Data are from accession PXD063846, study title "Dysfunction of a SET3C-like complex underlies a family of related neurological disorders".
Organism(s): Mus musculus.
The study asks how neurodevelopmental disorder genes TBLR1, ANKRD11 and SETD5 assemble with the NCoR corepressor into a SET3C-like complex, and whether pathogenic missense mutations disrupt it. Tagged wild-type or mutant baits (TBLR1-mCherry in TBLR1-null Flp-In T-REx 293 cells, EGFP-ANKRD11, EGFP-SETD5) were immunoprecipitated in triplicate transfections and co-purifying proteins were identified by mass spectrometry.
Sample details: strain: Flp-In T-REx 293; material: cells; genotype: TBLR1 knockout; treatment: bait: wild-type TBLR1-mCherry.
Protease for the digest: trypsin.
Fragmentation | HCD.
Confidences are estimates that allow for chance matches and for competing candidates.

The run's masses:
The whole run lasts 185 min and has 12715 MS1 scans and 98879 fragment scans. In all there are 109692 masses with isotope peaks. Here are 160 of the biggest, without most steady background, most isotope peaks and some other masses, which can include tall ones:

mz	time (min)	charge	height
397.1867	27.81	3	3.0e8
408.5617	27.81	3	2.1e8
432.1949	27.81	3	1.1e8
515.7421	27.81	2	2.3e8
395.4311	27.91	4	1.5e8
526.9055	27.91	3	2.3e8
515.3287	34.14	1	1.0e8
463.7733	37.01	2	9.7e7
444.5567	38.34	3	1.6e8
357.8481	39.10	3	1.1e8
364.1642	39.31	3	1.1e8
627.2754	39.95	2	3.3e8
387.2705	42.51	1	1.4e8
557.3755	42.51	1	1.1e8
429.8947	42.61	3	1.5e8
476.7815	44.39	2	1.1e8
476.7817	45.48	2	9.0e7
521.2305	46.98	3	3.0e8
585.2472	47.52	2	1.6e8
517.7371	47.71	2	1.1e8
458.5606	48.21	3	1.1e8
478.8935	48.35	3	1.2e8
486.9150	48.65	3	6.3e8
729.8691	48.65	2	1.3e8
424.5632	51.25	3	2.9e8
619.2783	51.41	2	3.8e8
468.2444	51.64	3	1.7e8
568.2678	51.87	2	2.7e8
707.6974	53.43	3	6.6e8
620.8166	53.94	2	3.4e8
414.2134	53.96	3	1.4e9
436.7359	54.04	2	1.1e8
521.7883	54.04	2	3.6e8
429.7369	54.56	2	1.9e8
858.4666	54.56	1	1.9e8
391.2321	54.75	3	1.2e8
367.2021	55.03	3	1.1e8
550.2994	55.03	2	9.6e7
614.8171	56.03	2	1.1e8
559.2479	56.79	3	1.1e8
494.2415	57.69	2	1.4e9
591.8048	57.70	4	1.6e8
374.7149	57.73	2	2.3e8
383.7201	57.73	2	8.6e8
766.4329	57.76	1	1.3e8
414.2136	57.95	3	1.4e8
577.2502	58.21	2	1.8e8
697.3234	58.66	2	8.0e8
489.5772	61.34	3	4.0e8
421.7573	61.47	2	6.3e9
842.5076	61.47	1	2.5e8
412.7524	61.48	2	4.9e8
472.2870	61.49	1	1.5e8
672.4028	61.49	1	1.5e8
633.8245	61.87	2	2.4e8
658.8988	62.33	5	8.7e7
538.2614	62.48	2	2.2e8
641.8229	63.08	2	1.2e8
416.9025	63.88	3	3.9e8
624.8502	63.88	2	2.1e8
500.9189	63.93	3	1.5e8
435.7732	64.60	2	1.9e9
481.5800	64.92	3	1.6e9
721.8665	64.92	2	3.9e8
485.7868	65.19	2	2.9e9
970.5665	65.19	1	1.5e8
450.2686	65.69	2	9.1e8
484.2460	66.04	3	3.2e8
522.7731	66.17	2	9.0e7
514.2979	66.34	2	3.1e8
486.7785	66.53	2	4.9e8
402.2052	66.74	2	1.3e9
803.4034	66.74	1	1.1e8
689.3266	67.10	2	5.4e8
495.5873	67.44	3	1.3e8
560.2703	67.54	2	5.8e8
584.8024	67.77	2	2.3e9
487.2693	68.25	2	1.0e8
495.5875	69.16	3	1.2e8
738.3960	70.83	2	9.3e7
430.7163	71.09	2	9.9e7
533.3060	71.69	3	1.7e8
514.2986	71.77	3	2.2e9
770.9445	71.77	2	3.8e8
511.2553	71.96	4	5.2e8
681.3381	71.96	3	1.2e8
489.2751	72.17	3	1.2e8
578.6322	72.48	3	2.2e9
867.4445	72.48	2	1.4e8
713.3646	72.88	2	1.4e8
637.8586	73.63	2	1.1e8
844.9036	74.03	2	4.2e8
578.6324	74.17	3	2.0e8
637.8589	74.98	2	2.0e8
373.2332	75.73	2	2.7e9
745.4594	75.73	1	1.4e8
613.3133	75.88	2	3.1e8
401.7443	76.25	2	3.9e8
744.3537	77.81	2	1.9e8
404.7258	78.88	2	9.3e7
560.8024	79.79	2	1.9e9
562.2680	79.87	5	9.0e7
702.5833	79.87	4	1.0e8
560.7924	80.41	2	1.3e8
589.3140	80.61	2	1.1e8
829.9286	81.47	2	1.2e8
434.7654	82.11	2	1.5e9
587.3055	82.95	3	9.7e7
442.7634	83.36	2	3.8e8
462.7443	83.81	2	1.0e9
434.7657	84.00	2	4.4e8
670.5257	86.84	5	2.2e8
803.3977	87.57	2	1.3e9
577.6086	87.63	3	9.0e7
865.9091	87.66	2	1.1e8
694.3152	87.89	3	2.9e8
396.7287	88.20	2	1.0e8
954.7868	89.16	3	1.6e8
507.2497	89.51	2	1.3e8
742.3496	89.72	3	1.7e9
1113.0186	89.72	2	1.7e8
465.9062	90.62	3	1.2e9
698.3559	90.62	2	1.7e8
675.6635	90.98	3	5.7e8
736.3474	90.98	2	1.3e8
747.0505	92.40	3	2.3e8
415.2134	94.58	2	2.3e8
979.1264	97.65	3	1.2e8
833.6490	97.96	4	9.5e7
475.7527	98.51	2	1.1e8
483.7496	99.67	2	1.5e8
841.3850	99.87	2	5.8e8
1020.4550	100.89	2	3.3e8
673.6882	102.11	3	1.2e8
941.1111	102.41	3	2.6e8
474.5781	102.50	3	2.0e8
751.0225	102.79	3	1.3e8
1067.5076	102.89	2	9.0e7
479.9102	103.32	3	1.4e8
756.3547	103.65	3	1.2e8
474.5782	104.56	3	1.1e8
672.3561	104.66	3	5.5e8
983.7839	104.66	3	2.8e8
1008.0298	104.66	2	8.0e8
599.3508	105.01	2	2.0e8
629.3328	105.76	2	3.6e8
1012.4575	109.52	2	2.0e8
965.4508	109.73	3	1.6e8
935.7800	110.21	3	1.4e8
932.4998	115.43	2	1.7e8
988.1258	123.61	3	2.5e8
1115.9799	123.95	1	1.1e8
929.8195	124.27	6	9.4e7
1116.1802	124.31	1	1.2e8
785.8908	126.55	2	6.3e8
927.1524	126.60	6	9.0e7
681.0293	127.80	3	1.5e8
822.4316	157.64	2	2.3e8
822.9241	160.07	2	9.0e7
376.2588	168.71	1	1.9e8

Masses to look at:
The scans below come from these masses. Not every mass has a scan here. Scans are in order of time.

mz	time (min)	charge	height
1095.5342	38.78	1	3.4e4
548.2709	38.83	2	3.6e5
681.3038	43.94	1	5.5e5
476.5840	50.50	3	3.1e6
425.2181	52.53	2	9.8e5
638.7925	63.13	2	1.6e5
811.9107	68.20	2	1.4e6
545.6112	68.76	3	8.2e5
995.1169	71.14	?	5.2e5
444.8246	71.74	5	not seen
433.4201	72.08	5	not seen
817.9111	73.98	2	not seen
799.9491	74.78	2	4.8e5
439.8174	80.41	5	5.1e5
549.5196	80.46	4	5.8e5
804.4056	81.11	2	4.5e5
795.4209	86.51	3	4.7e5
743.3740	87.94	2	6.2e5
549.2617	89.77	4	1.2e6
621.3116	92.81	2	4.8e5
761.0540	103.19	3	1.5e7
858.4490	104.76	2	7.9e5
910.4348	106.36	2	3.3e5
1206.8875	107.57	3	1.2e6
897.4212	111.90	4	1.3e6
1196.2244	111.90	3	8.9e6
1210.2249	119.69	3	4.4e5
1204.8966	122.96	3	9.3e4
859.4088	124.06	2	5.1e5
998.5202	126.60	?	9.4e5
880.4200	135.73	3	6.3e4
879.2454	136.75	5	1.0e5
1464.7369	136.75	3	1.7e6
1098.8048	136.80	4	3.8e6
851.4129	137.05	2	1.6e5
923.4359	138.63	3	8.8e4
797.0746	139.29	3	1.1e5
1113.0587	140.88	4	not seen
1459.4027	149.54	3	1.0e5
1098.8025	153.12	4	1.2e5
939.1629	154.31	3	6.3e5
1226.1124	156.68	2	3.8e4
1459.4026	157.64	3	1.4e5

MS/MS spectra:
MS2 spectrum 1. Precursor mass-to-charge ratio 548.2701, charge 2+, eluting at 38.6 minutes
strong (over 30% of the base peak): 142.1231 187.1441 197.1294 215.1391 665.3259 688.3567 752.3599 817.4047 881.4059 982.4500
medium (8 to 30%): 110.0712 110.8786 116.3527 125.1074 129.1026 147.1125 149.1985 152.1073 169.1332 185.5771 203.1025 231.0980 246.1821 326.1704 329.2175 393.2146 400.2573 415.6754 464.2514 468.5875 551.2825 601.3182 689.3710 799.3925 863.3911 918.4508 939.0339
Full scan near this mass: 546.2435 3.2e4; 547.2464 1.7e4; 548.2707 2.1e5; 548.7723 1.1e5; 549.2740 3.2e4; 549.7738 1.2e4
Peaks accounted for: 147.11 is y(1), 246.18 is y(2), 393.21 is y(3), 464.25 is y(4), 551.28 is y(5), 665.33 is y(6), 752.36 is y(7), 881.41 is y(8), 982.45 is y(9), 215.14 is b(2), 129.10 is y(1)-H2O, 329.22 is y(3)-CH4SO, 400.26 is y(4)-CH4SO, 688.36 is y(7)-CH4SO, 817.40 is y(8)-CH4SO, 863.39 is y(8)-H2O, 918.45 is y(9)-CH4SO, 197.13 is b(2)-H2O, 326.17 is b(3)-H2O, 187.14 is a(2), 203.10 is int(TE-CO), 231.10 is int(TE)
Match: LTESNSAM[+15.9949]VK, probability 0.99

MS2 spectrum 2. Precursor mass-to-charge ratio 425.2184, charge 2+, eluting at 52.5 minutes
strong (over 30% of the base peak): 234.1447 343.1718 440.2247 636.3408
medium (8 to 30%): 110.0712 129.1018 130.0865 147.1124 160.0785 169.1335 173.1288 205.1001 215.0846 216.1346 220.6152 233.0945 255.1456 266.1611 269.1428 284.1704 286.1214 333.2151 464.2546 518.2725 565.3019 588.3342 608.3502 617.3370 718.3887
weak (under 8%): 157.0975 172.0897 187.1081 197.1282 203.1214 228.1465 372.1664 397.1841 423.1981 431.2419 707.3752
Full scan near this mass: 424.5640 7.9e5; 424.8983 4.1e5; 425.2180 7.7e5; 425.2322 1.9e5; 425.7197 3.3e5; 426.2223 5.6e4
Peaks accounted for: 147.11 is y(1), 284.17 is y(2), 431.24 is y(3), 518.27 is y(4), 617.34 is y(5), 718.39 is y(6), 233.09 is b(2), 129.10 is y(1)-H2O, 130.09 is y(1)-NH3, 266.16 is y(2)-H2O, 215.08 is b(2)-H2O, 205.10 is a(2), 372.17 is int(SFH), 110.07 is immonium H
Match: MTVSFHK, probability 0.99

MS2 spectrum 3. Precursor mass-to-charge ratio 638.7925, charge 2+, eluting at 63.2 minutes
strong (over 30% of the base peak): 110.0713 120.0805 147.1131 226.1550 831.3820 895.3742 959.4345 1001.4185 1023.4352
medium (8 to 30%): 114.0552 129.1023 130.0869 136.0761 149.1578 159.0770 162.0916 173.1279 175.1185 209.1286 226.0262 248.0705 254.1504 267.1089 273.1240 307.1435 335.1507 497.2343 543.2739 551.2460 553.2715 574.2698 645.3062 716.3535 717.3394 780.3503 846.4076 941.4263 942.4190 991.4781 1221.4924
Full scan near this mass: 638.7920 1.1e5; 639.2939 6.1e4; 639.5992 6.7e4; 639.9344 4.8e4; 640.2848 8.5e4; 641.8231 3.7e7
Peaks accounted for: 175.12 is y(1), 335.15 is y(2), 780.35 is y(6), 895.37 is y(7), 1023.44 is y(8), 254.15 is b(2), 497.23 is b(4), 716.35 is y(6)-CH4SO, 831.38 is y(7)-CH4SO, 959.43 is y(8)-CH4SO, 551.25 is b(5)-NH3, 226.16 is a(2)
Match: [+26.0157]-NLQDAM[+15.9949]QVC[+57.0215]R, probability 0.85

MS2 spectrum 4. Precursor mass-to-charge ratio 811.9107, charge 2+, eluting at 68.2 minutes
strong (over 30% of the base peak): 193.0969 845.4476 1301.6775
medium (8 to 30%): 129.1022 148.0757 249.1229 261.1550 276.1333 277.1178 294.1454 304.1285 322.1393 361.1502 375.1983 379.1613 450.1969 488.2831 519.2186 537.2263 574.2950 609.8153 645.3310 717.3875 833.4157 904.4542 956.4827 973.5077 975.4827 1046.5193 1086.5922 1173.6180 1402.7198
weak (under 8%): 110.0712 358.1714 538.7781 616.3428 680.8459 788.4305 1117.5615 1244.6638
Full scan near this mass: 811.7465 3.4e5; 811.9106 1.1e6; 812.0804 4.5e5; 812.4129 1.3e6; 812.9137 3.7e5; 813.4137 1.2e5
Peaks accounted for: 261.16 is y(2), 375.20 is y(3), 488.28 is y(4), 616.34 is y(5), 717.39 is y(6), 788.43 is y(7), 845.45 is y(8), 973.51 is y(9), 1086.59 is y(10), 1173.62 is y(11), 1244.66 is y(12), 1301.68 is y(13), 1402.72 is y(14), 322.14 is b(2), 379.16 is b(3), 450.20 is b(4), 537.23 is b(5), 129.10 is y(1)-H2O, 358.17 is y(3)-NH3, 956.48 is y(9)-NH3, 304.13 is b(2)-H2O, 361.15 is b(3)-H2O, 519.22 is b(5)-H2O, 193.10 is a(1), 294.15 is a(2)
Match: [+57.0215]-YTGASLQGATQLNNK, probability 0.85

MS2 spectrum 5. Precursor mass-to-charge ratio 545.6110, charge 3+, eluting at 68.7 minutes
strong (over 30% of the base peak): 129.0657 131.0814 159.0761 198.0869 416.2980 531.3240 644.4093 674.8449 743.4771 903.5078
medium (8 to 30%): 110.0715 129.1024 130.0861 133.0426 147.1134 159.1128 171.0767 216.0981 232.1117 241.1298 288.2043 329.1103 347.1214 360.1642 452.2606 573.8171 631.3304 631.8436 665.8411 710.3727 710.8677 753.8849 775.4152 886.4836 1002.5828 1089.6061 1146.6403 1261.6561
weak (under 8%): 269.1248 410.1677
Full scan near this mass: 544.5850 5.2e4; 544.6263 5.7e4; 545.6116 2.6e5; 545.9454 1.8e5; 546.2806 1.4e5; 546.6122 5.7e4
Peaks accounted for: 147.11 is y(1), 416.30 is y(3), 531.32 is y(4), 644.41 is y(5), 743.48 is y(6), 903.51 is y(7), 452.26 is y(7) 2+, 1002.58 is y(8), 1089.61 is y(9), 1146.64 is y(10), 573.82 is y(10) 2+, 1261.66 is y(11), 631.33 is y(11) 2+, 674.84 is y(12) 2+, 710.37 is y(13) 2+, 753.88 is y(14) 2+, 129.07 is b(2), 216.10 is b(3), 129.10 is y(1)-H2O, 130.09 is y(1)-NH3, 886.48 is y(7)-NH3, 665.84 is y(12)-H2O 2+, 198.09 is b(3)-H2O, 269.12 is b(4)-H2O, 131.08 is int(AS-CO), 159.08 is int(AS), 347.12 is int(SDGS), 133.04 is immonium C(cam), 710.87 is y(13) 2+ isotope
Match: GASASDGSVC[+57.0215]VLDLRK, probability 0.99

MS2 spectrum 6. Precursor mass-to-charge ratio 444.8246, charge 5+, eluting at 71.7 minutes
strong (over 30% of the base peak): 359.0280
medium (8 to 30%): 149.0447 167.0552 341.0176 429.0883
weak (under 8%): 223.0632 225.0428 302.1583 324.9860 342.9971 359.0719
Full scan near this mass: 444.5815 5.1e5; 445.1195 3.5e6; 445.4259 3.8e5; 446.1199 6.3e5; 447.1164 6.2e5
Peaks accounted for: 302.16 is y(4) 2+
Match: SPVPGVDPVVSHSPFDPH[+57.0215]HR, probability 0.10; SPVPGVDPVVSHSPFDPHH[+57.0215]R, probability 0.10; [+57.0215]-SPVPGVDPVVSHSPFDPHHR, probability 0.10

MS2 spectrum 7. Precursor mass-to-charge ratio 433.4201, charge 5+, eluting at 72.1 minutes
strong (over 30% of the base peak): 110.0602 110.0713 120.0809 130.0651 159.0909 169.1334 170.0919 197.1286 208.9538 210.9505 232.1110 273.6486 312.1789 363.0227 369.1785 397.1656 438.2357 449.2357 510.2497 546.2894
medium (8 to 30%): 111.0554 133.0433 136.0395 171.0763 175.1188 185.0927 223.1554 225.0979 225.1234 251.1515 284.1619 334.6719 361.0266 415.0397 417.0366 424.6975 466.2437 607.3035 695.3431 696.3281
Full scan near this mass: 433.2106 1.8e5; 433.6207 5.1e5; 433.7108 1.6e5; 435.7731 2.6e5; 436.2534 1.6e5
Peaks accounted for: 175.12 is y(1), 312.18 is y(2), 449.24 is y(3), 225.12 is y(3) 2+, 546.29 is y(4), 273.65 is y(4) 2+, 185.09 is b(2), 284.16 is b(3), 438.24 is b(5), 369.18 is int(PGVD), 110.07 is immonium H, 120.08 is immonium F
Match: SPVPGVDPVVSHSPFDPHHR, probability 0.90

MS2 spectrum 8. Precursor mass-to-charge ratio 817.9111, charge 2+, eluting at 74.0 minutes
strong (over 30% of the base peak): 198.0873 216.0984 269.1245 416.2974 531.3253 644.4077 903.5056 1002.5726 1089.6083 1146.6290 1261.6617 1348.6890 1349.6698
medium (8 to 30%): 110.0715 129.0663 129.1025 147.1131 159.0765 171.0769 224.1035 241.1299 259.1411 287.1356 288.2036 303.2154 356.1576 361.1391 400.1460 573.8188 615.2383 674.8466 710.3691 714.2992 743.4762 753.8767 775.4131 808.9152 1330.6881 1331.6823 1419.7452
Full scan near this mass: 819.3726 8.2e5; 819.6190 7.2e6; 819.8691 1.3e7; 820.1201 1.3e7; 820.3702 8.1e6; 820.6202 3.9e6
Same neutral mass as scan 5, at another charge, but 5 min later. Shared peaks include scan 5's y(8), y(9), y(10), y(10) 2+, y(11), y(12) 2+, y(13) 2+ and y(14) 2+.
Peaks accounted for: 147.11 is y(1), 303.22 is y(2), 416.30 is y(3), 531.33 is y(4), 644.41 is y(5), 743.48 is y(6), 903.51 is y(7), 1002.57 is y(8), 1089.61 is y(9), 1146.63 is y(10), 573.82 is y(10) 2+, 1261.66 is y(11), 1348.69 is y(12), 674.85 is y(12) 2+, 1419.75 is y(13), 710.37 is y(13) 2+, 753.88 is y(14) 2+, 129.07 is b(2), 216.10 is b(3), 287.14 is b(4), 129.10 is y(1)-H2O, 1330.69 is y(12)-H2O, 1331.68 is y(12)-NH3, 198.09 is b(3)-H2O, 269.12 is b(4)-H2O, 356.16 is b(5)-H2O, 615.24 is b(8)-H2O, 714.30 is b(9)-H2O, 259.14 is a(4), 808.92 is p-H2O 2+, 159.08 is int(AS)
Match: GASASDGSVC[+57.0215]VLDLRK, probability 0.99

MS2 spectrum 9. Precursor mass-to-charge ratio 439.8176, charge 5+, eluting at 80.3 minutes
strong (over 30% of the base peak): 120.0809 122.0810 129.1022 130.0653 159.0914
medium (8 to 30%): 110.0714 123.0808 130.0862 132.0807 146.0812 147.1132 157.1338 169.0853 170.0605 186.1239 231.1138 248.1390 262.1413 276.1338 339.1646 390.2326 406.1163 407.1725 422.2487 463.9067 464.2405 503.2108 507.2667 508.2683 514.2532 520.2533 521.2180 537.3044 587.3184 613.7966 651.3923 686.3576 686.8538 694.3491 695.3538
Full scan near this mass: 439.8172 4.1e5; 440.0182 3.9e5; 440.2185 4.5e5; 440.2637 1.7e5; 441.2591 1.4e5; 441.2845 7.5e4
Peaks accounted for: 147.11 is y(1), 262.14 is y(2), 390.23 is y(3), 537.30 is y(4), 587.32 is y(9) 2+, 695.35 is y(11) 2+, 463.91 is y(11) 3+, 276.13 is b(2), 407.17 is b(3), 521.22 is b(4), 129.10 is y(1)-H2O, 130.09 is y(1)-NH3, 686.36 is y(11)-H2O 2+, 503.21 is b(4)-H2O, 248.14 is a(2), 110.07 is immonium H, 120.08 is immonium F, 159.09 is immonium W, 464.24 is y(11) 3+ isotope, 686.85 is y(11)-H2O 2+ isotope
Match: QFMNVWTDHEKEIFKDK, probability 0.99

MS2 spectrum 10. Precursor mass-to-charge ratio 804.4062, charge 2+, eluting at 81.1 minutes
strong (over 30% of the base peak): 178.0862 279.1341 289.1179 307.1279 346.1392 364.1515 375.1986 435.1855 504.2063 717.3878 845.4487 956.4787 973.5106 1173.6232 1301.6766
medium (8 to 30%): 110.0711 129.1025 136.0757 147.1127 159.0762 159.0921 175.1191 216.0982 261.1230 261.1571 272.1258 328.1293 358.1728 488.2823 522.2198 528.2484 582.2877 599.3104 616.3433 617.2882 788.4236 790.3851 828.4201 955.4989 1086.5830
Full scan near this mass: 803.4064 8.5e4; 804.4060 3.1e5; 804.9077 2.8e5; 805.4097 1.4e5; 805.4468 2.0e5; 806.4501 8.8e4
Relative to scan 4, the neutral mass is about 15.01 Da lighter. Recurring here: scan 4's y(5), y(6), y(7), y(8), y(9), y(10), y(11) and y(13). Shifted by that mass: scan 4's b(2) to 307.13, b(3) to 364.15, b(4) to 435.19, b(5) to 522.22.
Peaks accounted for: 147.11 is y(1), 261.16 is y(2), 375.20 is y(3), 488.28 is y(4), 616.34 is y(5), 717.39 is y(6), 788.42 is y(7), 845.45 is y(8), 973.51 is y(9), 1086.58 is y(10), 1173.62 is y(11), 1301.68 is y(13), 307.13 is b(2), 364.15 is b(3), 435.19 is b(4), 522.22 is b(5), 129.10 is y(1)-H2O, 358.17 is y(3)-NH3, 599.31 is y(5)-NH3, 828.42 is y(8)-NH3, 955.50 is y(9)-H2O, 956.48 is y(9)-NH3, 289.12 is b(2)-H2O, 346.14 is b(3)-H2O, 504.21 is b(5)-H2O, 617.29 is b(6)-H2O, 178.09 is a(1), 279.13 is a(2), 159.08 is int(TG), 216.10 is int(GAS), 136.08 is immonium Y
Match: [+42.0106]-YTGASLQGATQLNNK, probability 0.90

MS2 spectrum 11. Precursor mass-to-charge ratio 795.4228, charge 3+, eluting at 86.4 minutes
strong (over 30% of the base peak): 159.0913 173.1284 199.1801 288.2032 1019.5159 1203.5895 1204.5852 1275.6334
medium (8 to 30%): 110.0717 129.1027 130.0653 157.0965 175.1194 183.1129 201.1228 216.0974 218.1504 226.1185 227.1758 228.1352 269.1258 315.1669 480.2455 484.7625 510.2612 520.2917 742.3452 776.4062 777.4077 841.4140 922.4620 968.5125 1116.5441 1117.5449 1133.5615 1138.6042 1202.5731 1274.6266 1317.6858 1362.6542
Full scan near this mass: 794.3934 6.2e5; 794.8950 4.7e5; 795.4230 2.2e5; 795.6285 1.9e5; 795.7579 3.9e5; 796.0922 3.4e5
Peaks accounted for: 218.15 is y(2), 480.25 is y(4), 922.46 is y(8), 1019.52 is y(9), 510.26 is y(9) 2+, 1133.56 is y(10), 1317.69 is y(12), 227.18 is b(2), 968.51 is b(9), 484.76 is b(9) 2+, 129.10 is y(1)-H2O, 201.12 is y(2)-NH3, 315.17 is y(3)-H2O, 1116.54 is y(10)-NH3, 199.18 is a(2)
Match: LIGDAAK[+57.0215]NQVALNPQNTVFDAK, probability 0.15; [+57.0215]-LIGDAAKNQVALNPQNTVFDAK, probability 0.05; LIGD[+57.0215]AAKNQVALNPQNTVFDAK, probability 0.05

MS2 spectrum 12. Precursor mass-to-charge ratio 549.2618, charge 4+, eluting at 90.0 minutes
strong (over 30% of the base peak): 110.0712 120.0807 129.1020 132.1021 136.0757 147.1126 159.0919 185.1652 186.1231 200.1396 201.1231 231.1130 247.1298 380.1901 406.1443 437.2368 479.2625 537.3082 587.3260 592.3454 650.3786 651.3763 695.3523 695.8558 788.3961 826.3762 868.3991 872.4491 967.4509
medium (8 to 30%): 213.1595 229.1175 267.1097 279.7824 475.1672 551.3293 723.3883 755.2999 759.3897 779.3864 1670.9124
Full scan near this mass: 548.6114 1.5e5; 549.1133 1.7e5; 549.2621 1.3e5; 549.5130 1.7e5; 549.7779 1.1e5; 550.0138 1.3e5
Against scan 9, this peptide measures about 1.03 Da lighter. Shared peaks include scan 9's y(1), y(4), y(9) 2+ and y(11) 2+. Shifted by that mass: scan 9's b(3) to 406.14.
Peaks accounted for: 147.11 is y(1), 537.31 is y(4), 650.38 is y(5), 587.33 is y(9) 2+, 695.35 is y(11) 2+, 788.40 is y(12) 2+, 406.14 is b(3), 129.10 is y(1)-H2O, 779.39 is y(12)-H2O 2+, 231.11 is a(2), 110.07 is immonium H, 120.08 is immonium F, 159.09 is immonium W, 695.86 is y(11) 2+ isotope
Match: [-17.0265]-QFM[+15.9949]NVWTDHEKEIFKDK, probability 0.90

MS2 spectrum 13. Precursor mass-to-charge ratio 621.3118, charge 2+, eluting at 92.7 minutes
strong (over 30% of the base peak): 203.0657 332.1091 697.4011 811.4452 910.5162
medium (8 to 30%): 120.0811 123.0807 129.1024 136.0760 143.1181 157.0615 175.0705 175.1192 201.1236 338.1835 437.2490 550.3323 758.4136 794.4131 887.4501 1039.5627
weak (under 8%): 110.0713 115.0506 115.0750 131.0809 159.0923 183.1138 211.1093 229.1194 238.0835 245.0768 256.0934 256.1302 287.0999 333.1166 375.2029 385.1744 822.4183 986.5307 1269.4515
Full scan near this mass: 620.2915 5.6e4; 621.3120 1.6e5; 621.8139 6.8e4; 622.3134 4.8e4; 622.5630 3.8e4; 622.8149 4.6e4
Peaks accounted for: 175.12 is y(1), 338.18 is y(2), 437.25 is y(3), 550.33 is y(4), 697.40 is y(5), 811.45 is y(6), 910.52 is y(7), 1039.56 is y(8), 203.07 is b(2), 332.11 is b(3), 794.41 is y(6)-NH3, 175.07 is a(2), 201.12 is int(EV-CO), 211.11 is int(EV-H2O), 229.12 is int(EV), 245.08 is int(DE), 375.20 is int(NFL), 120.08 is immonium F, 136.08 is immonium Y
Match: SDEVNFLVYR, probability 0.99

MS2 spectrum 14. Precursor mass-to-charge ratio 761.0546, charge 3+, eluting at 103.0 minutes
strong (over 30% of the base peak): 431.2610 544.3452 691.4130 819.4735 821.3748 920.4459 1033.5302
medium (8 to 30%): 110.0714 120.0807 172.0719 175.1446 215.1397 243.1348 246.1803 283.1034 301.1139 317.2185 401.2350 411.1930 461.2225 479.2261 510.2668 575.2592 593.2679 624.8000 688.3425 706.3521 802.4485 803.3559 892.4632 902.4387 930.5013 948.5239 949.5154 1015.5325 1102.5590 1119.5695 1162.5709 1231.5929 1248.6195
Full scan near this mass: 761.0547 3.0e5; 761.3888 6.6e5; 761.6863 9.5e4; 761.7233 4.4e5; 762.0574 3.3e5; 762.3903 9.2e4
Peaks accounted for: no ion series assigned
Match: unassigned

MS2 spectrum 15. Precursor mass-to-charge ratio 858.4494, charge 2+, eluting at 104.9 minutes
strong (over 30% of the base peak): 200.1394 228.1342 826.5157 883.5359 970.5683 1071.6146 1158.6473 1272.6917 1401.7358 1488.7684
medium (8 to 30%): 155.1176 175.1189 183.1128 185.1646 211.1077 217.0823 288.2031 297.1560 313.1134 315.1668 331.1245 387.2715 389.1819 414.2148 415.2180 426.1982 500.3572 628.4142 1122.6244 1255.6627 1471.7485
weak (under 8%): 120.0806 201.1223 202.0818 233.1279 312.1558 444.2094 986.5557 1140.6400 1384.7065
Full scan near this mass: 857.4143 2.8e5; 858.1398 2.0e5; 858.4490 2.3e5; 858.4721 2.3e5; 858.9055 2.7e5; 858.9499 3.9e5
Peaks accounted for: 175.12 is y(1), 288.20 is y(2), 387.27 is y(3), 500.36 is y(4), 628.41 is y(5), 826.52 is y(7), 883.54 is y(8), 970.57 is y(9), 1071.61 is y(10), 1158.65 is y(11), 1272.69 is y(12), 1401.74 is y(13), 1488.77 is y(14), 228.13 is b(2), 315.17 is b(3), 444.21 is b(4), 1140.64 is y(11)-H2O, 1255.66 is y(12)-NH3, 1384.71 is y(13)-NH3, 1471.75 is y(14)-NH3, 211.11 is b(2)-NH3, 297.16 is b(3)-H2O, 426.20 is b(4)-H2O, 200.14 is a(2), 183.11 is int(LS-H2O), 201.12 is int(LS), 202.08 is int(NS), 217.08 is int(SE), 313.11 is int(SEN-H2O), 331.12 is int(SEN)
Match: NLSENSTSGPTQLVLR, probability 0.99

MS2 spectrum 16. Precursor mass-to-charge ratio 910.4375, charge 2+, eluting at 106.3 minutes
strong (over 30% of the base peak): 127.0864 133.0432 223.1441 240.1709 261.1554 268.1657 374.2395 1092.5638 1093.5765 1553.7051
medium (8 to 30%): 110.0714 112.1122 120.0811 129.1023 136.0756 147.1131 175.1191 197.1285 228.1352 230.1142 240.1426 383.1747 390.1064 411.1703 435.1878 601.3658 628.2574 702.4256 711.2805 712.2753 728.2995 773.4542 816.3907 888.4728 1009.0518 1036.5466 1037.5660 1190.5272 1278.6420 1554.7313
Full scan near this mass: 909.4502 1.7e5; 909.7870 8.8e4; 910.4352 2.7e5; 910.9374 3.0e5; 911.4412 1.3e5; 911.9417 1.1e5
Peaks accounted for: 147.11 is y(1), 261.16 is y(2), 374.24 is y(3), 601.37 is y(5), 702.43 is y(6), 773.45 is y(7), 888.47 is y(8), 1092.56 is y(10), 268.17 is b(2), 728.30 is b(6), 129.10 is y(1)-H2O, 411.17 is b(3)-NH3, 711.28 is b(6)-NH3, 127.09 is a(1), 240.17 is a(2), 228.14 is int(NI), 390.11 is int(C[+57.0215]DN), 435.19 is int(FDAT), 120.08 is immonium F, 133.04 is immonium C(cam)
Match: [+26.0157]-QLC[+57.0215]DNAGFDATNILNK, probability 0.80

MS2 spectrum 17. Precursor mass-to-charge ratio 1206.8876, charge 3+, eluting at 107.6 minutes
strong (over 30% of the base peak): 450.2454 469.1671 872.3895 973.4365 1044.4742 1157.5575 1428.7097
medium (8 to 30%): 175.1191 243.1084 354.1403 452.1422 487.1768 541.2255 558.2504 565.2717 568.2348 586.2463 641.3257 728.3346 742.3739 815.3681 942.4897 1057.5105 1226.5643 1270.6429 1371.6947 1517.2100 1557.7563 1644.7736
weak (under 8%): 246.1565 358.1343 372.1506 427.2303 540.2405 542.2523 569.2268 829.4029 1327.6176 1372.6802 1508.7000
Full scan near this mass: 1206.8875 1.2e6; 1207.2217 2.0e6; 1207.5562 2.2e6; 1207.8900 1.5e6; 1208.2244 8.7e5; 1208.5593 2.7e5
Peaks accounted for: 175.12 is y(1), 246.16 is y(2), 450.25 is y(4), 565.27 is y(5), 728.33 is y(6), 815.37 is y(7), 872.39 is y(8), 973.44 is y(9), 1044.47 is y(10), 1157.56 is y(11), 1270.64 is y(12), 1371.69 is y(13), 1428.71 is y(14), 1557.76 is y(15), 1644.77 is y(16), 1517.21 is y(28) 2+, 372.15 is b(4), 487.18 is b(5), 586.25 is b(6), 1226.56 is b(12), 1327.62 is b(13), 1508.70 is y(28)-NH3 2+, 354.14 is b(4)-H2O, 469.17 is b(5)-H2O, 568.23 is b(6)-H2O, 558.25 is a(6), 243.11 is int(GGQ), 358.13 is int(GGQD), 427.23 is int(PSNK), 641.33 is int(PSNKDV)
Match: EGGQDVPSNKDVTSLDW[+31.9898]NSEGTLLATGSYDGFAR, probability 0.80

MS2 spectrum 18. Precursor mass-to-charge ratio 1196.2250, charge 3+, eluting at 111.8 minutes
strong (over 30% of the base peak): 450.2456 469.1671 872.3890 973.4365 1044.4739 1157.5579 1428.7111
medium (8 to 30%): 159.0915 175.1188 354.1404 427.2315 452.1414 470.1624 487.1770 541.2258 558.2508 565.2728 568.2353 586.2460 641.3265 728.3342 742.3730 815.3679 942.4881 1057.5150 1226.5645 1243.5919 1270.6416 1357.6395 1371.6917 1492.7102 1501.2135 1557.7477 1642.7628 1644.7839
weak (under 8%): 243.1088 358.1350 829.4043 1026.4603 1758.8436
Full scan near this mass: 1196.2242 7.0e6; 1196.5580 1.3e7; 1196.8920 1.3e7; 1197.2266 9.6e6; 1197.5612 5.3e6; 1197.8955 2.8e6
Peaks accounted for: 175.12 is y(1), 450.25 is y(4), 565.27 is y(5), 728.33 is y(6), 815.37 is y(7), 872.39 is y(8), 973.44 is y(9), 1044.47 is y(10), 1157.56 is y(11), 1270.64 is y(12), 1371.69 is y(13), 1428.71 is y(14), 1557.75 is y(15), 1644.78 is y(16), 1758.84 is y(17), 1501.21 is y(28) 2+, 487.18 is b(5), 586.25 is b(6), 1226.56 is b(12), 1642.76 is b(16), 1026.46 is y(10)-H2O, 1492.71 is y(28)-NH3 2+, 354.14 is b(4)-H2O, 469.17 is b(5)-H2O, 568.24 is b(6)-H2O, 558.25 is a(6), 243.11 is int(GGQ), 358.14 is int(GGQD), 427.23 is int(PSNK), 641.33 is int(PSNKDV), 159.09 is immonium W
Match: EGGQDVPSNKDVTSLDWNSEGTLLATGSYDGFAR, probability 0.99

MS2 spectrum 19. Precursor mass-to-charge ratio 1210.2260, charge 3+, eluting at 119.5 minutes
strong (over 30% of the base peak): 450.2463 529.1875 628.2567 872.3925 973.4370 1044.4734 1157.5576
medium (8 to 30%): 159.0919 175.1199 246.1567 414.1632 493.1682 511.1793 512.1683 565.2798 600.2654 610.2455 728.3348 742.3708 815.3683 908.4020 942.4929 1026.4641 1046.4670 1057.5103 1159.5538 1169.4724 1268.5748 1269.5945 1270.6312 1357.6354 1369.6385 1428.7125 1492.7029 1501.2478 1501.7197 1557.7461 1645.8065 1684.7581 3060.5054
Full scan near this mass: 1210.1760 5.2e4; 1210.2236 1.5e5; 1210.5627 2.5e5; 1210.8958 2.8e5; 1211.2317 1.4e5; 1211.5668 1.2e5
Compared with scan 18, this peptide measures about 42.00 Da heavier. Recurring here: scan 18's y(7), y(8), y(9), y(10), y(11), y(12), y(14) and y(15). Moved by the same mass: that scan's b(5) to 529.19, b(6) to 628.26, b(12) to 1268.57, b(16) to 1684.76.
Peaks accounted for: 175.12 is y(1), 246.16 is y(2), 450.25 is y(4), 565.28 is y(5), 728.33 is y(6), 815.37 is y(7), 872.39 is y(8), 973.44 is y(9), 1044.47 is y(10), 1157.56 is y(11), 1270.63 is y(12), 1428.71 is y(14), 1557.75 is y(15), 414.16 is b(4), 529.19 is b(5), 628.26 is b(6), 1268.57 is b(12), 1369.64 is b(13), 1684.76 is b(16), 1026.46 is y(10)-H2O, 1492.70 is y(28)-NH3 2+, 511.18 is b(5)-H2O, 512.17 is b(5)-NH3, 610.25 is b(6)-H2O, 600.27 is a(6), 159.09 is immonium W
Match: [+42.0106]-EGGQDVPSNKDVTSLDWNSEGTLLATGSYDGFAR, probability 0.70

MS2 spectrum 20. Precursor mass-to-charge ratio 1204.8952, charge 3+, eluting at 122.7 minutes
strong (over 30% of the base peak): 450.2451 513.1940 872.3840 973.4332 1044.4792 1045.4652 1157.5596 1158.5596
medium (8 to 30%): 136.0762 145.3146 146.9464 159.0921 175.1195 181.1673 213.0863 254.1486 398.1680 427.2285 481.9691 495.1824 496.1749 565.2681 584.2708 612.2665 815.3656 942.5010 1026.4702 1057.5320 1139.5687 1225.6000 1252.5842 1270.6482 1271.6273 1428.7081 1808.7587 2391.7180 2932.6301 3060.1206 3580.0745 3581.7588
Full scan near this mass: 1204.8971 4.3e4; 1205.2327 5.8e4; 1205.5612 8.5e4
Peaks accounted for: 175.12 is y(1), 450.25 is y(4), 565.27 is y(5), 815.37 is y(7), 872.38 is y(8), 973.43 is y(9), 1044.48 is y(10), 1157.56 is y(11), 1270.65 is y(12), 1428.71 is y(14), 213.09 is b(2), 398.17 is b(4), 513.19 is b(5), 612.27 is b(6), 1252.58 is b(12), 1026.47 is y(10)-H2O, 1139.57 is y(11)-H2O, 495.18 is b(5)-H2O, 496.17 is b(5)-NH3, 584.27 is a(6), 427.23 is int(PSNK), 136.08 is immonium Y, 159.09 is immonium W, 1158.56 is y(11) isotope
Match: [+26.0157]-EGGQDVPSNKDVTSLDWNSEGTLLATGSYDGFAR, probability 0.40

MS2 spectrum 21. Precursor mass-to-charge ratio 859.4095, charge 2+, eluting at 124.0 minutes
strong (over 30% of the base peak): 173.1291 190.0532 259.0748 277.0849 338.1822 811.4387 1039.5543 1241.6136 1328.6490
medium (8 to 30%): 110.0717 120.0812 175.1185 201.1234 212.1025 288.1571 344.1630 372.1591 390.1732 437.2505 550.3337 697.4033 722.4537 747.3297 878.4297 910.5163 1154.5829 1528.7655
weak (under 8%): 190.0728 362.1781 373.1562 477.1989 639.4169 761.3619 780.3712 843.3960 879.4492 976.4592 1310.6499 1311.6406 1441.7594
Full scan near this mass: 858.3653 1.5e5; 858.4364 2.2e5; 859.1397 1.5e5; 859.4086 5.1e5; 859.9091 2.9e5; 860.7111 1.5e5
Compared with scan 13, the neutral mass is about 476.20 Da heavier. Shared peaks include that scan's y(1), y(2), y(3), y(4), y(5), y(6), y(7) and y(8).
Peaks accounted for: 175.12 is y(1), 338.18 is y(2), 437.25 is y(3), 550.33 is y(4), 697.40 is y(5), 811.44 is y(6), 910.52 is y(7), 1039.55 is y(8), 1154.58 is y(9), 1241.61 is y(10), 1328.65 is y(11), 1528.77 is y(13), 190.05 is b(1), 277.08 is b(2), 390.17 is b(3), 477.20 is b(4), 1310.65 is y(11)-H2O, 259.07 is b(2)-H2O, 372.16 is b(3)-H2O, 362.18 is a(3), 173.13 is int(SI-CO), 201.12 is int(SI), 288.16 is int(SIS), 120.08 is immonium F
Match: [+42.0106]-M[+15.9949]SISSDEVNFLVYR, probability 0.99

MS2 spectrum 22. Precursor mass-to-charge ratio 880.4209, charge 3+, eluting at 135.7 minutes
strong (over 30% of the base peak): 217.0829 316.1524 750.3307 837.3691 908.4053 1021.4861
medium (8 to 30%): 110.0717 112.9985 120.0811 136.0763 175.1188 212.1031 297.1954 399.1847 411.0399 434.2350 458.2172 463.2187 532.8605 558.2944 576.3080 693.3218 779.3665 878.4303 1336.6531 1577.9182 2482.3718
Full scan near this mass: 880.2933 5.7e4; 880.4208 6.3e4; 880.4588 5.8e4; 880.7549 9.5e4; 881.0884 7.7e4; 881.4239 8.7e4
Peaks accounted for: 175.12 is y(1), 434.24 is y(4), 693.32 is y(7), 750.33 is y(8), 837.37 is y(9), 908.41 is y(10), 1021.49 is y(11), 1336.65 is y(14), 217.08 is b(2), 316.15 is b(3), 463.22 is b(4), 576.31 is b(5), 558.29 is b(5)-H2O, 212.10 is int(NP), 399.18 is int(PVSD), 120.08 is immonium F
Match: SEVFIC[+57.0215]AWNPVSDLLASGSGDSTAR, probability 0.99

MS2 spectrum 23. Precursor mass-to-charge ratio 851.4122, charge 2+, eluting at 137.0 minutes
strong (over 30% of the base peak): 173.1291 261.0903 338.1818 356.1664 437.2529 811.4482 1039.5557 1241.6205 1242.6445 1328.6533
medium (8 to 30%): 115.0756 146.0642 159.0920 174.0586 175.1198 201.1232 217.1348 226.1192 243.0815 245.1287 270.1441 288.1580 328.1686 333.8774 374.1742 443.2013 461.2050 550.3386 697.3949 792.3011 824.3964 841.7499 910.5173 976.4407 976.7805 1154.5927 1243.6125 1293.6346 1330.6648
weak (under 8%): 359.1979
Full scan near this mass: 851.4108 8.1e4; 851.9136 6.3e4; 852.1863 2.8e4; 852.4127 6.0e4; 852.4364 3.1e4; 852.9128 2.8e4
Against scan 21, this peptide measures about 15.99 Da lighter. Shared peaks include that scan's y(4), y(5), y(6), y(7), y(8), y(9), y(10) and y(11). Moved by the same mass: that scan's b(1) to 174.06, b(2) to 261.09, b(3) to 374.17, b(4) to 461.21.
Peaks accounted for: 175.12 is y(1), 338.18 is y(2), 437.25 is y(3), 550.34 is y(4), 697.39 is y(5), 811.45 is y(6), 910.52 is y(7), 1039.56 is y(8), 1154.59 is y(9), 1241.62 is y(10), 1328.65 is y(11), 174.06 is b(1), 261.09 is b(2), 374.17 is b(3), 461.21 is b(4), 792.30 is b(7), 243.08 is b(2)-H2O, 356.17 is b(3)-H2O, 443.20 is b(4)-H2O, 146.06 is a(1), 173.13 is int(SI-CO), 201.12 is int(SI), 270.14 is int(SIS-H2O), 288.16 is int(SIS)
Match: [+42.0106]-MSISSDEVNFLVYR, probability 0.99

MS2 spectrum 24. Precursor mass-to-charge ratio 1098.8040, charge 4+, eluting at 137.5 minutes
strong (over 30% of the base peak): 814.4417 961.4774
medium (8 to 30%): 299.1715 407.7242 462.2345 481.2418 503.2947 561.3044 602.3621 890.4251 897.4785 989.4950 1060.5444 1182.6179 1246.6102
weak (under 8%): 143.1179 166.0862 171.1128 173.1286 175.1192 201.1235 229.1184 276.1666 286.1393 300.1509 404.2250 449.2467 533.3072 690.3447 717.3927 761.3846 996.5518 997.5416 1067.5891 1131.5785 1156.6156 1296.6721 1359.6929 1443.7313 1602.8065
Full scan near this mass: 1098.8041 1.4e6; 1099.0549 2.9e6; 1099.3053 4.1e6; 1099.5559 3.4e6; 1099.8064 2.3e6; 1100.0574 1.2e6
Peaks accounted for: 175.12 is y(1), 276.17 is y(2), 404.23 is y(3), 503.29 is y(4), 602.36 is y(5), 717.39 is y(6), 814.44 is y(7), 407.72 is y(7) 2+, 961.48 is y(8), 481.24 is y(8) 2+, 1060.54 is y(9), 1131.58 is y(10), 1246.61 is y(11), 1359.69 is y(12), 1156.62 is y(21) 2+, 171.11 is b(2), 299.17 is b(3), 462.23 is b(4), 561.30 is b(5), 690.34 is b(6), 761.38 is b(7), 890.43 is b(8), 989.50 is b(9), 897.48 is y(8)-CH4SO, 449.25 is y(8)-CH4SO 2+, 996.55 is y(9)-CH4SO, 1067.59 is y(10)-CH4SO, 1182.62 is y(11)-CH4SO, 143.12 is a(2), 533.31 is a(5), 173.13 is int(SI-CO), 201.12 is int(SI), 229.12 is int(VE), 286.14 is int(DAV)
Match: GLQYVEAEVSINEDGTLFDGRPIESLSLIDAVM[+15.9949]PDVVQTR, probability 0.90; GLQYVEAEISINEDGTVFDGRPIESLSLIDAVM[+15.9949]PDVVQTR, probability 0.10

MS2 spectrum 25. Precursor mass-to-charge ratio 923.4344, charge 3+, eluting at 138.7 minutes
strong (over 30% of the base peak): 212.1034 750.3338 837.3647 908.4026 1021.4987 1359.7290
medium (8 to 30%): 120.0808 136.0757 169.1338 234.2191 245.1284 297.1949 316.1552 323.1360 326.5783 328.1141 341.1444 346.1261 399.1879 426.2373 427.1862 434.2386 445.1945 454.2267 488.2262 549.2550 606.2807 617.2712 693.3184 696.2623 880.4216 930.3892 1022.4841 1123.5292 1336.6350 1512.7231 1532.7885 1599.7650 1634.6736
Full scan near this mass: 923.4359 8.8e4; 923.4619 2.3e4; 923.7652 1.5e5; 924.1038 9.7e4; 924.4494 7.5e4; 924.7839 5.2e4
Against scan 22, the neutral mass is about 129.04 Da heavier. Shared peaks include scan 22's y(4), y(7), y(8), y(9), y(10), y(11) and y(14). Moved by the same mass: that scan's b(2) to 346.13 (b(3) here), b(3) to 445.19 (b(4) here).
Peaks accounted for: 434.24 is y(4), 549.26 is y(5), 606.28 is y(6), 693.32 is y(7), 750.33 is y(8), 837.36 is y(9), 908.40 is y(10), 1021.50 is y(11), 1336.64 is y(14), 880.42 is y(25) 3+, 346.13 is b(3), 445.19 is b(4), 328.11 is b(3)-H2O, 427.19 is b(4)-H2O, 212.10 is int(NP), 399.19 is int(PVSD), 120.08 is immonium F
Match: ESEVFIC[+57.0215]AWNPVSDLLASGSGDSTAR, probability 0.90

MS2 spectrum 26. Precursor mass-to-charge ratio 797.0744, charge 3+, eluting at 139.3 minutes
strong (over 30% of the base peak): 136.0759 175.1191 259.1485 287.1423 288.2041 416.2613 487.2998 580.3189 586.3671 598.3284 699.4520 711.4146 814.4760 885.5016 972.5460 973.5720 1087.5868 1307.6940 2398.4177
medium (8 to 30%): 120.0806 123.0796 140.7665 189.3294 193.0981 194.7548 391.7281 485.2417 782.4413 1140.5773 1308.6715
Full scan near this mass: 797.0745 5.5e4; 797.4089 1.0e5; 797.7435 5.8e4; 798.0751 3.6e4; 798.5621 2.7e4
Peaks accounted for: 175.12 is y(1), 288.20 is y(2), 416.26 is y(3), 487.30 is y(4), 586.37 is y(5), 699.45 is y(6), 814.48 is y(7), 972.55 is y(9), 1087.59 is y(10), 287.14 is b(2), 485.24 is b(4), 598.33 is b(5), 711.41 is b(6), 782.44 is b(7), 580.32 is b(5)-H2O, 259.15 is a(2), 136.08 is immonium Y
Match: [+26.0157]-M[+15.9949]LPTIIADNAGYDSADLVAQLR, probability 0.85

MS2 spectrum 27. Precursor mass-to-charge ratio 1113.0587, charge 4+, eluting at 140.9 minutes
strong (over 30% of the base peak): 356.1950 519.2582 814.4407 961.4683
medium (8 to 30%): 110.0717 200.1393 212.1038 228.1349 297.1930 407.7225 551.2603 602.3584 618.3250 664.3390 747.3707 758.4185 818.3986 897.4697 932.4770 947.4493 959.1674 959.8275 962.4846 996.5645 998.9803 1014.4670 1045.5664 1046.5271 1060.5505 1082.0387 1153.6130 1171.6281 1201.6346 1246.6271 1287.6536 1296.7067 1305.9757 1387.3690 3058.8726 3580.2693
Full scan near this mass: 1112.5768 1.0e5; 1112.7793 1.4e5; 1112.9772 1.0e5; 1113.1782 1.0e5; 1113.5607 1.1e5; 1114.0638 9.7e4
Peaks accounted for: 602.36 is y(5), 814.44 is y(7), 407.72 is y(7) 2+, 961.47 is y(8), 1060.55 is y(9), 1287.65 is y(23) 2+, 228.13 is b(2), 356.20 is b(3), 519.26 is b(4), 618.33 is b(5), 747.37 is b(6), 818.40 is b(7), 947.45 is b(8), 1046.53 is b(9), 1246.63 is b(11), 200.14 is a(2)
Match: [+57.0215]-GLQYVEAEVSINEDGTLFDGRPIESLSLIDAVM[+15.9949]PDVVQTR, probability 0.40

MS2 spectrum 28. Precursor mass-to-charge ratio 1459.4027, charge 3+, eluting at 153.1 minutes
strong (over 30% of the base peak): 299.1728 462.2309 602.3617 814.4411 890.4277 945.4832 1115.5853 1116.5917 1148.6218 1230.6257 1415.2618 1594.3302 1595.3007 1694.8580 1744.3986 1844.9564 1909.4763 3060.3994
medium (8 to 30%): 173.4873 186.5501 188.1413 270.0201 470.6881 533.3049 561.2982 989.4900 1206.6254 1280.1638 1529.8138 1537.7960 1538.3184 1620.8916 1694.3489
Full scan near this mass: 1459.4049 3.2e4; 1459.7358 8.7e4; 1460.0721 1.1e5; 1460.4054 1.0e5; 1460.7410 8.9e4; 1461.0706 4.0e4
Compared with scan 24, the neutral mass is about 16.00 Da lighter. The peaks in common include that scan's b(3), b(4), b(5), b(8), b(9), y(5) and y(7). Moved by the same mass, divided by the ion's charge: scan 24's y(8) to 945.48, y(10) to 1115.59, y(11) to 1230.63, y(21) 2+ to 1148.62.
Peaks accounted for: 602.36 is y(5), 814.44 is y(7), 945.48 is y(8), 1115.59 is y(10), 1230.63 is y(11), 1148.62 is y(21) 2+, 1415.26 is y(26) 2+, 1594.33 is y(29) 2+, 1694.35 is y(31) 2+, 299.17 is b(3), 462.23 is b(4), 561.30 is b(5), 890.43 is b(8), 989.49 is b(9), 533.30 is a(5), 1116.59 is y(10) isotope, 1694.86 is y(31) 2+ isotope
Match: GLQYVEAEVSINEDGTLFDGRPIESLSLIDAVMPDVVQTR, probability 0.90

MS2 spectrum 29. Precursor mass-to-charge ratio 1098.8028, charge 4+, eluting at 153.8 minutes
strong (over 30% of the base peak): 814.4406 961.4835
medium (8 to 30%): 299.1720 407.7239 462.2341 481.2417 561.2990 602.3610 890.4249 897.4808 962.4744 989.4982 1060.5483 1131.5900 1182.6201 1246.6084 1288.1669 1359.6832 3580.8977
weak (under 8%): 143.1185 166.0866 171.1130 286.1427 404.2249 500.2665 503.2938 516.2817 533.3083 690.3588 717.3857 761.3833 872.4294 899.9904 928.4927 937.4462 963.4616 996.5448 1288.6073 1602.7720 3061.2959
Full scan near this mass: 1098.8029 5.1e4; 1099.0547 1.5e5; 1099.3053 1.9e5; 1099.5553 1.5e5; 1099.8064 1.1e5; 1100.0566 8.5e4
Peaks accounted for: no ion series assigned
Match: not identified

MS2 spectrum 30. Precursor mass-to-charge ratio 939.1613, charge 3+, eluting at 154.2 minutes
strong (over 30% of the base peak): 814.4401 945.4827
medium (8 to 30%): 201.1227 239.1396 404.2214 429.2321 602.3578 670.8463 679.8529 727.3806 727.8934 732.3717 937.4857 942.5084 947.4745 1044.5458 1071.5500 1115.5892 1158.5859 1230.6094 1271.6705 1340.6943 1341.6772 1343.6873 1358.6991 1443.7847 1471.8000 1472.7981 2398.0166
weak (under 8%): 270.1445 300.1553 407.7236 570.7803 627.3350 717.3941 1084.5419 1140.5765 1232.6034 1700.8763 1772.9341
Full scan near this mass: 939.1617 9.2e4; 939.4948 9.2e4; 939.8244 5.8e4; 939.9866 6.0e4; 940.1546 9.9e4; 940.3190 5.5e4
Peaks accounted for: 404.22 is y(3), 602.36 is y(5), 717.39 is y(6), 814.44 is y(7), 407.72 is y(7) 2+, 945.48 is y(8), 1044.55 is y(9), 1115.59 is y(10), 1230.61 is y(11), 1343.69 is y(12), 1472.80 is b(14), 1700.88 is b(16), 1341.68 is b(13)-H2O, 727.89 is b(14)-H2O 2+, 201.12 is int(TV), 300.16 is int(IDA), 429.23 is int(SLID), 627.34 is int(PIESLS)
Match: GTVFDGRPIESLSLIDAVMPDVVQTR, probability 0.90

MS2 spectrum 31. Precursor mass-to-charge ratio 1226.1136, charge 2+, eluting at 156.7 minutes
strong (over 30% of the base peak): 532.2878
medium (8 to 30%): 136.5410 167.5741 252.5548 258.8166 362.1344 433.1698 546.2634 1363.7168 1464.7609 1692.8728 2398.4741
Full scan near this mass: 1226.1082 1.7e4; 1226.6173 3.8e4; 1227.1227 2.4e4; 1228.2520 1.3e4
Peaks accounted for: 532.29 is y(4), 1363.72 is y(11), 1464.76 is y(12), 1692.87 is y(14), 362.13 is b(3), 433.17 is b(4), 546.26 is b(5)
Match: [+42.0106]-FDGALNVDLTEFQTNLVPYPR, probability 0.40

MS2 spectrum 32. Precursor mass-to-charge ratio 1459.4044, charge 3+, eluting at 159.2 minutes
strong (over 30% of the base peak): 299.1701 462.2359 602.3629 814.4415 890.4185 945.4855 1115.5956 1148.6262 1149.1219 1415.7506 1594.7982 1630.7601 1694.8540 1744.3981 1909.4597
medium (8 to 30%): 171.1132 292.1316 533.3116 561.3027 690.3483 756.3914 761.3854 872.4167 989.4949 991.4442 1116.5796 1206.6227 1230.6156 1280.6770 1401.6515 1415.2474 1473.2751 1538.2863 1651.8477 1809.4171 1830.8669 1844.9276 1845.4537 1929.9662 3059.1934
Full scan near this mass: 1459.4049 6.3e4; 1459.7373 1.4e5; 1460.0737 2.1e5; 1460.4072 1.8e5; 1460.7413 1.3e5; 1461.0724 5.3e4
The same precursor as scan 28, but 6 min later. The peaks in common include that scan's b(9), y(5), y(7), y(8), y(10), y(11), y(21) 2+ and y(26) 2+.
Peaks accounted for: 602.36 is y(5), 814.44 is y(7), 945.49 is y(8), 1115.60 is y(10), 1230.62 is y(11), 1148.63 is y(21) 2+, 1415.25 is y(26) 2+, 171.11 is b(2), 299.17 is b(3), 462.24 is b(4), 561.30 is b(5), 690.35 is b(6), 761.39 is b(7), 890.42 is b(8), 989.49 is b(9), 872.42 is b(8)-H2O, 533.31 is a(5), 292.13 is int(QY), 1149.12 is y(21) 2+ isotope, 1415.75 is y(26) 2+ isotope
Match: GLQYVEAEVSINEDGTLFDGRPIESLSLIDAVMPDVVQTR, probability 0.90

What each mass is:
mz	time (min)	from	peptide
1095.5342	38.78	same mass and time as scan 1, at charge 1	LTESNSAM[+15.9949]VK
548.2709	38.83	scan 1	LTESNSAM[+15.9949]VK
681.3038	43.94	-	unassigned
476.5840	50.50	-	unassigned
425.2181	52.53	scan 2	MTVSFHK
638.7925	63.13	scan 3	[+26.0157]-NLQDAM[+15.9949]QVC[+57.0215]R
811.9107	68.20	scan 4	[+57.0215]-YTGASLQGATQLNNK
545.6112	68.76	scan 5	GASASDGSVC[+57.0215]VLDLRK
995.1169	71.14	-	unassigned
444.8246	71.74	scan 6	SPVPGVDPVVSHSPFDPH[+57.0215]HR (only a guess)
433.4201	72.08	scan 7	SPVPGVDPVVSHSPFDPHHR
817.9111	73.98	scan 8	GASASDGSVC[+57.0215]VLDLRK
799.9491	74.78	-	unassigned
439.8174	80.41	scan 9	QFMNVWTDHEKEIFKDK
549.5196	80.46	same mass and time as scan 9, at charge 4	QFMNVWTDHEKEIFKDK
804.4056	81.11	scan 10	[+42.0106]-YTGASLQGATQLNNK
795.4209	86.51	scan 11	LIGDAAK[+57.0215]NQVALNPQNTVFDAK (only a guess)
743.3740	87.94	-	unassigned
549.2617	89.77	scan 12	[-17.0265]-QFM[+15.9949]NVWTDHEKEIFKDK
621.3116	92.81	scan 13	SDEVNFLVYR
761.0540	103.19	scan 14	unassigned
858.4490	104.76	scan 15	NLSENSTSGPTQLVLR
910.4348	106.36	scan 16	[+26.0157]-QLC[+57.0215]DNAGFDATNILNK (uncertain)
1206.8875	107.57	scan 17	EGGQDVPSNKDVTSLDW[+31.9898]NSEGTLLATGSYDGFAR (uncertain)
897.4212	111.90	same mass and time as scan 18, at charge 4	EGGQDVPSNKDVTSLDWNSEGTLLATGSYDGFAR
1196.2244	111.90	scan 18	EGGQDVPSNKDVTSLDWNSEGTLLATGSYDGFAR
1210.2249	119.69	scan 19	[+42.0106]-EGGQDVPSNKDVTSLDWNSEGTLLATGSYDGFAR (uncertain)
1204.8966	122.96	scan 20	[+26.0157]-EGGQDVPSNKDVTSLDWNSEGTLLATGSYDGFAR (only a guess)
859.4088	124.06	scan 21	[+42.0106]-M[+15.9949]SISSDEVNFLVYR
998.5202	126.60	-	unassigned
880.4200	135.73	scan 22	SEVFIC[+57.0215]AWNPVSDLLASGSGDSTAR
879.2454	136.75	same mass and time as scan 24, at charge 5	GLQYVEAEVSINEDGTLFDGRPIESLSLIDAVM[+15.9949]PDVVQTR
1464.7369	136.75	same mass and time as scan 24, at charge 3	GLQYVEAEVSINEDGTLFDGRPIESLSLIDAVM[+15.9949]PDVVQTR
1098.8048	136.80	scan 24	GLQYVEAEVSINEDGTLFDGRPIESLSLIDAVM[+15.9949]PDVVQTR
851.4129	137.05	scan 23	[+42.0106]-MSISSDEVNFLVYR
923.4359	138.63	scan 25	ESEVFIC[+57.0215]AWNPVSDLLASGSGDSTAR
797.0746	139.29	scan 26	[+26.0157]-M[+15.9949]LPTIIADNAGYDSADLVAQLR
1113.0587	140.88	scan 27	[+57.0215]-GLQYVEAEVSINEDGTLFDGRPIESLSLIDAVM[+15.9949]PDVVQTR (only a guess)
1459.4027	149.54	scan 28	GLQYVEAEVSINEDGTLFDGRPIESLSLIDAVMPDVVQTR
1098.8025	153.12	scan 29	unassigned
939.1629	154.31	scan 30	GTVFDGRPIESLSLIDAVMPDVVQTR
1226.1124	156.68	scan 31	[+42.0106]-FDGALNVDLTEFQTNLVPYPR (only a guess)
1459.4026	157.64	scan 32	GLQYVEAEVSINEDGTLFDGRPIESLSLIDAVMPDVVQTR